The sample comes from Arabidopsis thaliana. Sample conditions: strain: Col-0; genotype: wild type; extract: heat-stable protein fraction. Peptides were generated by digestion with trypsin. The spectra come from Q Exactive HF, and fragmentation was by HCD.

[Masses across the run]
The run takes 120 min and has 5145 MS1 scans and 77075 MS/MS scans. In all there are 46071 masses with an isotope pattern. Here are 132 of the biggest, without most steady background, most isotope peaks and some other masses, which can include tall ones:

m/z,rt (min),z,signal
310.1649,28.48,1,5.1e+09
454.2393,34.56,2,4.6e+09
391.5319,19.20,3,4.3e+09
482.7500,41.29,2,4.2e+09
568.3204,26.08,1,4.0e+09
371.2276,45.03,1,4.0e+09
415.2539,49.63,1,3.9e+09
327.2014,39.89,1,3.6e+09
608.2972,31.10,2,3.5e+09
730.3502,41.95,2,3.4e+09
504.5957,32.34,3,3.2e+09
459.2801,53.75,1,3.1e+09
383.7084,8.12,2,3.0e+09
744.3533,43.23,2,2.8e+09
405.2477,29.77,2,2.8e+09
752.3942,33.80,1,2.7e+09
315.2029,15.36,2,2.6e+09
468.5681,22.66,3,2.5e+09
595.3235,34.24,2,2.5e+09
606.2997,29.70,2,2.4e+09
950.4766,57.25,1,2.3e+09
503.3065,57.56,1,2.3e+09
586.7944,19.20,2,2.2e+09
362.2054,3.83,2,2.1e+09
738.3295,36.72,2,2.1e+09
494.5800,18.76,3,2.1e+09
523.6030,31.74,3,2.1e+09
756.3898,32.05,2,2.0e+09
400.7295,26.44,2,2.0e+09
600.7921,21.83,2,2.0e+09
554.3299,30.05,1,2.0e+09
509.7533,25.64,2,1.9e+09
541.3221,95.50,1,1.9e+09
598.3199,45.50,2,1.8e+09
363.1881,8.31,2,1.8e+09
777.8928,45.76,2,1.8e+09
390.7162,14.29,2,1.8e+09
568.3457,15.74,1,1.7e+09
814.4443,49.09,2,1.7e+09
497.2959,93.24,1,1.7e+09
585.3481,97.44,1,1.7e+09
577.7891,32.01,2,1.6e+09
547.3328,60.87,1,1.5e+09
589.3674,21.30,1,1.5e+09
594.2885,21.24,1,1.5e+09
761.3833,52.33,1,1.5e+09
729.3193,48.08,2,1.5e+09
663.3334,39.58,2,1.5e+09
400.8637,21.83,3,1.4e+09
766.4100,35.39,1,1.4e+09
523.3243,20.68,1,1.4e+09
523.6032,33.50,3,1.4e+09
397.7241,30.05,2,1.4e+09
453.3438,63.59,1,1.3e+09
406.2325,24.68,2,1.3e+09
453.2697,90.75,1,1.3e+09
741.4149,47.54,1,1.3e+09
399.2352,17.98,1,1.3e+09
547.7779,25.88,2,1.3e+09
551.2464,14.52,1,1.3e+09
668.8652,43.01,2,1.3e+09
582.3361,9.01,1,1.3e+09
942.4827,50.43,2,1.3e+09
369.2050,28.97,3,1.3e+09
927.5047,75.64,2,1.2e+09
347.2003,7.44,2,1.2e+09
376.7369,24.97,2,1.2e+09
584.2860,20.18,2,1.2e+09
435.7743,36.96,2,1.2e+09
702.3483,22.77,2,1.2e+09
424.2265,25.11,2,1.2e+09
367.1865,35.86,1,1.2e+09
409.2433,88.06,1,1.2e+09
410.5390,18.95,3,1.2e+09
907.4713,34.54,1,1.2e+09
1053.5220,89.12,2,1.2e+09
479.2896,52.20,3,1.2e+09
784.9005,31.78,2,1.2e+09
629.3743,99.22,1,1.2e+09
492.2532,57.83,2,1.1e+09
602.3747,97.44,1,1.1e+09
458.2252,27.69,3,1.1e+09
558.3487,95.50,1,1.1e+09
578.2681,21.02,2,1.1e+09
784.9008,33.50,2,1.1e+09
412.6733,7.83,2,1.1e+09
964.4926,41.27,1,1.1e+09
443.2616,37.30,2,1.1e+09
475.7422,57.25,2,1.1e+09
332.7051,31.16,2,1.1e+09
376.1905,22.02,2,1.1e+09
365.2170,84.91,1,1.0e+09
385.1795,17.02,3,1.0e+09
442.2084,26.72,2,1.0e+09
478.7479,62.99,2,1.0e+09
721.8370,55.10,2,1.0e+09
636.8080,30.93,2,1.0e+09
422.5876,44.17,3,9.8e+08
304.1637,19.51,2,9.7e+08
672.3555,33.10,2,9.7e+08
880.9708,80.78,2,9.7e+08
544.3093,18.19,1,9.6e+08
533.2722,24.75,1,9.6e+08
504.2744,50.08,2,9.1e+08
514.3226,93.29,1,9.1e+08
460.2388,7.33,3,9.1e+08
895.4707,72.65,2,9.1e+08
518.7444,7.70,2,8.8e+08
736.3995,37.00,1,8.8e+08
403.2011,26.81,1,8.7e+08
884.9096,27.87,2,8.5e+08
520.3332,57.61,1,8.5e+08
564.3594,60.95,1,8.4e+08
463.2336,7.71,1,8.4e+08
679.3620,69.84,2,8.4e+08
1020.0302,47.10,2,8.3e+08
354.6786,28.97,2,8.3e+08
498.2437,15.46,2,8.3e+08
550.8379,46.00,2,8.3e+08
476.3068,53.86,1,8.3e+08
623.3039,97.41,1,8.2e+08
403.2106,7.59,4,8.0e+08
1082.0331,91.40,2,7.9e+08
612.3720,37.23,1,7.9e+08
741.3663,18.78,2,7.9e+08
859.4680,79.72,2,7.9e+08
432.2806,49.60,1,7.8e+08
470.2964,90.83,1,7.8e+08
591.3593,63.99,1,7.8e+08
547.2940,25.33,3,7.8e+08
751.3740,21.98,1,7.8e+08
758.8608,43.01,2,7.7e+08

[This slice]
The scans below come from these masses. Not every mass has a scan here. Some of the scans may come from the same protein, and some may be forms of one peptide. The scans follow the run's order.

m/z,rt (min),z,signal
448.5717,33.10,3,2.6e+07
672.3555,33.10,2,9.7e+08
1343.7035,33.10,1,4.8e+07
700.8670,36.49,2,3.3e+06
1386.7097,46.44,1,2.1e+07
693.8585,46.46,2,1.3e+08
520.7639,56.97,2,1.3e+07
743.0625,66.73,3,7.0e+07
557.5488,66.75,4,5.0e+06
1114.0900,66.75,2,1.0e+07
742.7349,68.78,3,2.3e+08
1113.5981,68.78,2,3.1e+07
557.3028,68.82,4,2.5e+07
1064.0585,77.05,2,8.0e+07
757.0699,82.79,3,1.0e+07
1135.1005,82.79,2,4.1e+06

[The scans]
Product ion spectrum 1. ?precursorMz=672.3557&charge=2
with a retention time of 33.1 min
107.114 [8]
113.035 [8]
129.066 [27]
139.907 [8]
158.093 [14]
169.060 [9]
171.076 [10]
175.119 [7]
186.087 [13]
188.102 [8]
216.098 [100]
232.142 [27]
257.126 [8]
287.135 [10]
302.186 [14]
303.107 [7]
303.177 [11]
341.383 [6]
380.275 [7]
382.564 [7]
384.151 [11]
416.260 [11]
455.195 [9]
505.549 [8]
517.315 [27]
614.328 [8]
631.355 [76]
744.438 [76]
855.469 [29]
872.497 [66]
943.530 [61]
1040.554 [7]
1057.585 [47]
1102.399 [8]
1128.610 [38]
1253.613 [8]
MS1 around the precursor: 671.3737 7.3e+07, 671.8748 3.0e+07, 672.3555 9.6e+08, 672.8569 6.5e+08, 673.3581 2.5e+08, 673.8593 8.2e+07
Peptide matches:
  TNANAQINTLAGR (0.99)
Source protein: 12S seed storage protein CRA1 (CRA1, P15455)
Explained peaks:
y1 175.119
y2 232.142
y3 303.177
y4 416.260
y5 517.315
y6 631.355
y7 744.438
y8 872.497
y9 943.530
y10 1057.585
y11 1128.610
b2 216.098
b3 287.135
y1-NH3 158.093
y6-NH3 614.328
y8-NH3 855.469
y10-NH3 1040.554
b4-NH3 384.151
b5-NH3 455.195
a2 188.102
int(AG) 129.066
int(NA) 186.087
int(ANA) 257.126

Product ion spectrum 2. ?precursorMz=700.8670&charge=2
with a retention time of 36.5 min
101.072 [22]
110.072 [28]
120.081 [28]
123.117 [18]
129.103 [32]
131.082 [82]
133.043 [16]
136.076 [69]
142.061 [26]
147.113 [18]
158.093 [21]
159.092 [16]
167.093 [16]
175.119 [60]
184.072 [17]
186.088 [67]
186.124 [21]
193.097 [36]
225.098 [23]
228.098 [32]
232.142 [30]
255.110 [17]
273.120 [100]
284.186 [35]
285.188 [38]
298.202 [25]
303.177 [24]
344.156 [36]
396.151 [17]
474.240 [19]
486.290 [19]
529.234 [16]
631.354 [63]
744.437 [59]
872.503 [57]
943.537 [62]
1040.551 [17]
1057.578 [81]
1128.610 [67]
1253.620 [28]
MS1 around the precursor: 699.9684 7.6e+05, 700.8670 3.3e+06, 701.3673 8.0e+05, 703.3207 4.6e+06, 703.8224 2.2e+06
Against scan 1, this peptide measures about 57.02 Da heavier. The peaks in common include scan 1's y2, y3, y6, y7, y8, y9, y10 and y11. Moved by the same mass: scan 1's b2 to 273.120, b3 to 344.156.
Peptide matches:
  (cam)-TNANAQINTLAGR (0.70)
  something unlisted (0.30)
Source protein: 12S seed storage protein CRA1 (CRA1, P15455), if the peptide is right
Explained peaks:
y1 175.119
y2 232.142
y3 303.177
y6 631.354
y7 744.437
y8 872.503
y9 943.537
y10 1057.578
y11 1128.610
b2 273.120
b3 344.156
b5 529.234
y1-NH3 158.093
y10-NH3 1040.551
b2-H2O 255.110
a1 131.082
int(NA) 186.088
imm Q 101.072

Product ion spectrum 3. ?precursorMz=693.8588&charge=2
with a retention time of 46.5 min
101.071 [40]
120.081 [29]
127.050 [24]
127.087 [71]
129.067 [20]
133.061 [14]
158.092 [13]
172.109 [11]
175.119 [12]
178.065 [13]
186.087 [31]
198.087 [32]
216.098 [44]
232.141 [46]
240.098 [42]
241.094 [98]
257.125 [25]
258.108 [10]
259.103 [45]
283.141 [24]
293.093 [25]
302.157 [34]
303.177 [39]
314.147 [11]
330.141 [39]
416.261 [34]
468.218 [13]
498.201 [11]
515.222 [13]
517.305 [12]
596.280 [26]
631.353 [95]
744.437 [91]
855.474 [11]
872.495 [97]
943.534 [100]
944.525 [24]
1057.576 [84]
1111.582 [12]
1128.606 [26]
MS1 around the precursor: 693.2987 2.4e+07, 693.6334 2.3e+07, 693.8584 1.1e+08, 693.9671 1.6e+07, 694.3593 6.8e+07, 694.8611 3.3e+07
Compared with scan 1, the neutral mass is about 43.01 Da heavier. Recurring here: scan 1's y4, y5, y6, y7, y8, y9, y10 and y11. Moved by the same mass: scan 1's b2 to 259.103, b3 to 330.141.
Peptide matches:
  (carb)-TNANAQINTLAGR (0.90)
Source protein: 12S seed storage protein CRA1 (CRA1, P15455)
Explained peaks:
y1 175.119
y2 232.141
y3 303.177
y4 416.261
y5 517.305
y6 631.353
y7 744.437
y8 872.495
y9 943.534
y10 1057.576
y11 1128.606
b2 259.103
b3 330.141
b5 515.222
y1-NH3 158.092
y8-NH3 855.474
y11-NH3 1111.582
b2-H2O 241.094
int(AG) 129.067
int(NA) 186.087
int(NT-H2O) 198.087
int(NT) 216.098
int(ANA) 257.125
int(NAQ) 314.147
imm Q 101.071

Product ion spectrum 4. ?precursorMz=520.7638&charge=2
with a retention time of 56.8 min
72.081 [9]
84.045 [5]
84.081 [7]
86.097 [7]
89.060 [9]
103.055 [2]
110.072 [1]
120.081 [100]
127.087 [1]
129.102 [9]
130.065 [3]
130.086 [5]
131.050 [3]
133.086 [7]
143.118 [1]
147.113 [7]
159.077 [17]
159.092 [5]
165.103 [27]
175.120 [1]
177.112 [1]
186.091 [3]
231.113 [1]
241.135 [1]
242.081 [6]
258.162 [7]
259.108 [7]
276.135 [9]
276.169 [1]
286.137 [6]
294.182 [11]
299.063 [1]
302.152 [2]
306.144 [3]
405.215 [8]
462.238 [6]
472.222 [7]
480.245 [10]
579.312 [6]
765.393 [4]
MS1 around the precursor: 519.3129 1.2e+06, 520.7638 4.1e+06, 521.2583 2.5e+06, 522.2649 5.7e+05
Peptide matches:
  FQWVE(cam)FK (0.90)
Source protein: 12S seed storage protein CRA1 (CRA1, P15455)
Explained peaks:
y1 147.113
y2 294.182
y3 480.245
y4 579.312
y5 765.393
b2 276.135
y1-H2O 129.102
y1-NH3 130.086
y2-H2O 276.169
y3-H2O 462.238
b2-NH3 259.108
int(WVE(cam)) 472.222
imm V 72.081
imm Q-NH3 84.045
imm K-NH3 84.081
imm F 120.081
imm W 159.092

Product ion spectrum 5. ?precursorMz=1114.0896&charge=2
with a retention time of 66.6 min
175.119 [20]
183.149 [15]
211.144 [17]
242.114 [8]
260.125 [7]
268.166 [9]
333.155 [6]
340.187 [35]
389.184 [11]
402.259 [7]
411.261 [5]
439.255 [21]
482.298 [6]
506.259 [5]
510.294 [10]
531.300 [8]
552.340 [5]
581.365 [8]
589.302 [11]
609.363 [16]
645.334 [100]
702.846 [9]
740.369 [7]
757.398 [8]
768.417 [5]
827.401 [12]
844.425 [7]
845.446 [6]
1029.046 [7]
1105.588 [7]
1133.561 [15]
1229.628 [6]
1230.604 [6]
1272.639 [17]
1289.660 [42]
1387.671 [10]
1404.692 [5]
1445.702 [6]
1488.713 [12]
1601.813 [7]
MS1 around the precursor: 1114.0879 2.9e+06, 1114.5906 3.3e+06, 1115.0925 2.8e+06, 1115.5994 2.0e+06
Peptide matches:
  GLPLEVITN(deam)GFQISPEEARR (0.99)
Source protein: 12S seed storage protein CRA1 (CRA1, P15455)
Explained peaks:
y1 175.119
y3 402.259
y4 531.300
y6 757.398
y7 844.425
y11 1289.660
y11++ 645.334
y12 1404.692
y12++ 702.846
y18++ 1029.046
b3 268.166
b5 510.294
b6 609.363
y6-NH3 740.369
y7-NH3 827.401
y11-NH3 1272.639
y12-NH3 1387.671
y13-NH3 1488.713
y14-NH3 1601.813
a5 482.298
a6 581.365
precursor-NH3++ 1105.588
int(LP-CO) 183.149
int(LP) 211.144
int(GFQ) 333.155
int(PLE) 340.187
int(PLEV) 439.255
int(PLEVI) 552.340

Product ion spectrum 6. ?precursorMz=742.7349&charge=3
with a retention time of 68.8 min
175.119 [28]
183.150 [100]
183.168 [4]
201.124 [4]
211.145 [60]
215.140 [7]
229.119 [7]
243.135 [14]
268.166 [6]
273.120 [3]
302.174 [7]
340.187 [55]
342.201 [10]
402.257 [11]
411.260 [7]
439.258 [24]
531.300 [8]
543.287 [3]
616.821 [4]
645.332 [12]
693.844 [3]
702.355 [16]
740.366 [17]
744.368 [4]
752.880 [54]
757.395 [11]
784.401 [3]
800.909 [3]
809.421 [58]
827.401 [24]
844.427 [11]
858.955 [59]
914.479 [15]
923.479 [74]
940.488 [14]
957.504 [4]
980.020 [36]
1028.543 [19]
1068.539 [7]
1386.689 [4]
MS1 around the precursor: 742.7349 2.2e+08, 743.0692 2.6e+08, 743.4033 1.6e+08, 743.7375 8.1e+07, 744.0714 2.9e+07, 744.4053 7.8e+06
Compared with scan 5, this peptide measures about 0.98 Da lighter. Shared peaks include scan 5's b3, y1, y3, y4, y6, y7 and y11++. Moved by the same mass, divided by the ion's charge: that scan's y12++ to 702.355, y18++ to 1028.543.
Peptide matches:
  GLPLEVITNGFQISPEEARR (0.99)
Source protein: 12S seed storage protein CRA1 (CRA1, P15455)
Explained peaks:
y1 175.119
y3 402.257
y4 531.300
y6 757.395
y7 844.427
y8 957.504
y9++ 543.287
y10++ 616.821
y11++ 645.332
y12++ 702.355
y13++ 752.880
y14++ 809.421
y15++ 858.955
y16++ 923.479
y17++ 980.020
y18++ 1028.543
b3 268.166
y6-NH3 740.366
y7-NH3 827.401
y8-NH3 940.488
y9-NH3 1068.539
y12-NH3++ 693.844
y13-NH3++ 744.368
y14-NH3++ 800.909
y16-H2O++ 914.479
int(LP-CO) 183.150
int(IS) 201.124
int(LP) 211.145
int(IT) 215.140
int(EV) 229.119
int(LE) 243.135
int(TNG) 273.120
int(PLE) 340.187
int(LEV) 342.201
int(PLEV) 439.258

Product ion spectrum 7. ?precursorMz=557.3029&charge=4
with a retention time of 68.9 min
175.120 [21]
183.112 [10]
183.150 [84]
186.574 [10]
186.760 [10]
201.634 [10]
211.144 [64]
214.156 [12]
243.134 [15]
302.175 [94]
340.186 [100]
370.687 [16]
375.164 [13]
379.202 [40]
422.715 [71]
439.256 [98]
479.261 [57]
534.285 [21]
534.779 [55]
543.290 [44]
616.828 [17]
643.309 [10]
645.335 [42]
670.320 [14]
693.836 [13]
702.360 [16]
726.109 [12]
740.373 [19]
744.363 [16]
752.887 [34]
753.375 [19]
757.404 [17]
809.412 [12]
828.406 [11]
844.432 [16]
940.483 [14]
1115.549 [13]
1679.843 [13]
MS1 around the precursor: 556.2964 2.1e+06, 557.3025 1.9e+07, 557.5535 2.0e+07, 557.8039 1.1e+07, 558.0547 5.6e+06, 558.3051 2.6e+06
Same neutral mass as scan 6, at another charge and at about the same time. Recurring here: scan 6's y6, y7, y9++, y10++, y11++, y12++, y13++ and y14++.
Peptide matches:
  GLPLEVITNGFQISPEEARR (0.99)
Source protein: 12S seed storage protein CRA1 (CRA1, P15455)
Explained peaks:
y1 175.120
y3++ 201.634
y6 757.404
y6++ 379.202
y7 844.432
y7++ 422.715
y8++ 479.261
y9++ 543.290
y10++ 616.828
y11++ 645.335
y12++ 702.360
y13++ 752.887
y14++ 809.412
y5-NH3 643.309
y6-NH3 740.373
y6-NH3++ 370.687
y8-NH3 940.483
y9-H2O++ 534.285
y9-NH3++ 534.779
y12-NH3++ 693.836
y13-NH3++ 744.363
int(LP-CO) 183.150
int(LP) 211.144
int(LE) 243.134
int(PLE) 340.186
int(PLEV) 439.256

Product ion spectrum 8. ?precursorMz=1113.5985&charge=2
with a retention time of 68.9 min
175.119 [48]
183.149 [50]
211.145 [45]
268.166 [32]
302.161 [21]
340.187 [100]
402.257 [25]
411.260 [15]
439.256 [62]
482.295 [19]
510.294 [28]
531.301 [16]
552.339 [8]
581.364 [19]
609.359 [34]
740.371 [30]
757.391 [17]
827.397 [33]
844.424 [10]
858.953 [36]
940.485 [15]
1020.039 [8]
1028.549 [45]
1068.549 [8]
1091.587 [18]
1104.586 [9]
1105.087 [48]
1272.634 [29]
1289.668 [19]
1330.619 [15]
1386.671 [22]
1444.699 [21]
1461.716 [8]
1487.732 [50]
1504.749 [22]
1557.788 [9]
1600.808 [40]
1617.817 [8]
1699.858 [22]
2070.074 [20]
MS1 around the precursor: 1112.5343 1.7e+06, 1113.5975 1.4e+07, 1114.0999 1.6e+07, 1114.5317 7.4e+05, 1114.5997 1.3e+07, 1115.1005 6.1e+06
The same neutral mass as scan 7, at another charge and at about the same time. Shared peaks include that scan's y1, y6 and y7.
Peptide matches:
  GLPLEVITNGFQISPEEARR (0.99)
Source protein: 12S seed storage protein CRA1 (CRA1, P15455)
Explained peaks:
y1 175.119
y3 402.257
y4 531.301
y6 757.391
y7 844.424
y11 1289.668
y13 1504.749
y14 1617.817
y15++ 858.953
y18++ 1028.549
b3 268.166
b5 510.294
b6 609.359
y6-NH3 740.371
y7-NH3 827.397
y8-NH3 940.485
y9-NH3 1068.549
y11-NH3 1272.634
y12-NH3 1386.671
y13-NH3 1487.732
y14-NH3 1600.808
y15-NH3 1699.858
y18-NH3++ 1020.039
a5 482.295
a6 581.364
precursor-H2O++ 1104.586
precursor-NH3++ 1105.087
int(LP-CO) 183.149
int(LP) 211.145
int(PLE) 340.187
int(PLEV) 439.256
int(PLEVI) 552.339

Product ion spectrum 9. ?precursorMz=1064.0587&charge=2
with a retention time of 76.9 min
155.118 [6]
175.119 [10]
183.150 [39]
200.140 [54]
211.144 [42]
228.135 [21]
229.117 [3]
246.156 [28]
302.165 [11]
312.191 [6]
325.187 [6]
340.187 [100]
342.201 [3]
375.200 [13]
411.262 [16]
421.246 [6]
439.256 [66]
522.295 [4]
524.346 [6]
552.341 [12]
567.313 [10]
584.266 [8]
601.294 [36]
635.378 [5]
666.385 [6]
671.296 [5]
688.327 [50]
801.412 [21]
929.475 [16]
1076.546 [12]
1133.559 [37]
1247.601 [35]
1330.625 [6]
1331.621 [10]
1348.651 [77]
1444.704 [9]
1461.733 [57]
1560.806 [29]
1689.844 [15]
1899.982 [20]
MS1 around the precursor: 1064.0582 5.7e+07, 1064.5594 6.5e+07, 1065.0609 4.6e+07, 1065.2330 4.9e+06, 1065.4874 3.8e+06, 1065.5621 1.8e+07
Peptide matches:
  (cam)-GLPLEVITNGFQISPEEAR (0.60)
  something unlisted (0.40)
Source protein: 12S seed storage protein CRA1 (CRA1, P15455), if the peptide is right
Explained peaks:
y1 175.119
y2 246.156
y3 375.200
y5 601.294
y6 688.327
y7 801.412
y8 929.475
y9 1076.546
y10 1133.559
y11 1247.601
y12 1348.651
y13 1461.733
y14 1560.806
y15 1689.844
y17 1899.982
b2 228.135
b3 325.187
b5 567.313
b6 666.385
y5-NH3 584.266
y6-NH3 671.296
y12-NH3 1331.621
y13-NH3 1444.704
a2 200.140
int(LP-CO) 183.150
int(LP) 211.144
int(EV) 229.117
int(PLE) 340.187
int(LEV) 342.201
int(PLEV) 439.256
int(PLEVI) 552.341

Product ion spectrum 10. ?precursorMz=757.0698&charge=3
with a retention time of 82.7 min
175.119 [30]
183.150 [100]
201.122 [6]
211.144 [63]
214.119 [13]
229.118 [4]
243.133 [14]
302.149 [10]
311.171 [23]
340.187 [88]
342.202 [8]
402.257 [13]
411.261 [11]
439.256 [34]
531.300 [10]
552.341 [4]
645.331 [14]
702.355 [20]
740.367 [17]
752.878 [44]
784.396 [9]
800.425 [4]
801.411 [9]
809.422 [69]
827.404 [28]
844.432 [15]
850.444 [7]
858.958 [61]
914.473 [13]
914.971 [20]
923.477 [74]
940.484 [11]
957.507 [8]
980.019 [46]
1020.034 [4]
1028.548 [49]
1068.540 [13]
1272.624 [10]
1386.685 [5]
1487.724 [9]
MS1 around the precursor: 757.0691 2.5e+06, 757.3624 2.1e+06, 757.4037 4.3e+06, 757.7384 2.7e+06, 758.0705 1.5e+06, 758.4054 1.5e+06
Compared with scan 6, this peptide measures about 43.00 Da heavier. Shared peaks include scan 6's y11++, y12++, y13++, y14++, y15++, y16++, y17++ and y18++. Moved by the same mass: that scan's b3 to 311.171.
Peptide matches:
  (carb)-GLPLEVITNGFQISPEEARR (0.85)
  something unlisted (0.15)
Source protein: 12S seed storage protein CRA1 (CRA1, P15455)
Explained peaks:
y1 175.119
y3 402.257
y4 531.300
y7 844.432
y8 957.507
y11++ 645.331
y12++ 702.355
y13++ 752.878
y14++ 809.422
y15++ 858.958
y16++ 923.477
y17++ 980.019
y18++ 1028.548
b2 214.119
b3 311.171
y6-NH3 740.367
y7-NH3 827.404
y8-NH3 940.484
y9-NH3 1068.540
y11-NH3 1272.624
y12-NH3 1386.685
y13-NH3 1487.724
y15-NH3++ 850.444
y16-H2O++ 914.473
y16-NH3++ 914.971
y18-NH3++ 1020.034
int(LP-CO) 183.150
int(IS) 201.122
int(LP) 211.144
int(EV) 229.118
int(LE) 243.133
int(PLE) 340.187
int(LEV) 342.202
int(PLEV) 439.256
int(PLEVI) 552.341

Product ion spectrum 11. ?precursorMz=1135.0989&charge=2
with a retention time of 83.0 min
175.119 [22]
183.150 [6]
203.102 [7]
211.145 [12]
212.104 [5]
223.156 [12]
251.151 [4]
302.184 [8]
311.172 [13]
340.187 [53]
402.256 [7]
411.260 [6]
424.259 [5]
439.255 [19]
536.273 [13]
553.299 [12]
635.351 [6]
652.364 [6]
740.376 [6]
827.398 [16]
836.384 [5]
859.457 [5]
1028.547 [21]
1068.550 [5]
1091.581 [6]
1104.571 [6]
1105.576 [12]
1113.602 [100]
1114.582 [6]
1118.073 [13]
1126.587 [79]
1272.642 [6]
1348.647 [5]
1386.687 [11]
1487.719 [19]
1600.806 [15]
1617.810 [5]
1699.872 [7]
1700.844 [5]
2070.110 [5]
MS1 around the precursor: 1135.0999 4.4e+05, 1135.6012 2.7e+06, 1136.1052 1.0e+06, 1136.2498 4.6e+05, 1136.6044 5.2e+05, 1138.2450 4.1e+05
Peptide matches:
  (carb)-GLPLEVITNGFQISPEEARR (0.40)
  something unlisted (0.60)
Source protein: 12S seed storage protein CRA1 (CRA1, P15455), if the peptide is right
Explained peaks:
y1 175.119
y3 402.256
y18++ 1028.547
b3 311.172
b4 424.259
b5 553.299
b6 652.364
y6-NH3 740.376
y7-NH3 827.398
y9-NH3 1068.550
y11-NH3 1272.642
y12-NH3 1386.687
y13-NH3 1487.719
y14-NH3 1600.806
y15-NH3 1699.872
precursor-NH3++ 1126.587
int(LP-CO) 183.150
int(LP) 211.145
int(PLE) 340.187
int(PLEV) 439.255

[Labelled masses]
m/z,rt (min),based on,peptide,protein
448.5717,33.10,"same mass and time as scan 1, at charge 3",TNANAQINTLAGR,CRA1
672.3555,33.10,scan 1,TNANAQINTLAGR,CRA1
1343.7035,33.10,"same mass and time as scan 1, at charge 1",TNANAQINTLAGR,CRA1
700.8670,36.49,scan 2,(cam)-TNANAQINTLAGR (uncertain),"CRA1, if the peptide is right"
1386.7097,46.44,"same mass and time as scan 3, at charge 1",(carb)-TNANAQINTLAGR,CRA1
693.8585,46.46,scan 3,(carb)-TNANAQINTLAGR,CRA1
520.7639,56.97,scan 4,FQWVE(cam)FK,CRA1
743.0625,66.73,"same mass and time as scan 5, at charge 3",GLPLEVITN(deam)GFQISPEEARR,CRA1
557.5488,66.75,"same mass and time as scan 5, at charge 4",GLPLEVITN(deam)GFQISPEEARR,CRA1
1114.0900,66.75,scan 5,GLPLEVITN(deam)GFQISPEEARR,CRA1
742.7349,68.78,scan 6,GLPLEVITNGFQISPEEARR,CRA1
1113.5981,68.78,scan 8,GLPLEVITNGFQISPEEARR,CRA1
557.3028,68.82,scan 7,GLPLEVITNGFQISPEEARR,CRA1
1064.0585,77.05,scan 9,(cam)-GLPLEVITNGFQISPEEAR (uncertain),"CRA1, if the peptide is right"
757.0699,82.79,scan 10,(carb)-GLPLEVITNGFQISPEEARR,CRA1
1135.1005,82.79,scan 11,(carb)-GLPLEVITNGFQISPEEARR (only a guess),"CRA1, if the peptide is right"

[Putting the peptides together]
- Scans 1, 3, 4, 5, 6, 7, 8 and 10: 3 peptides of 12S seed storage protein CRA1 (CRA1, P15455). These scans cover residues 401-420 and 426-445 of its 472 residues. Scans 2, 9 and 11 may belong here too.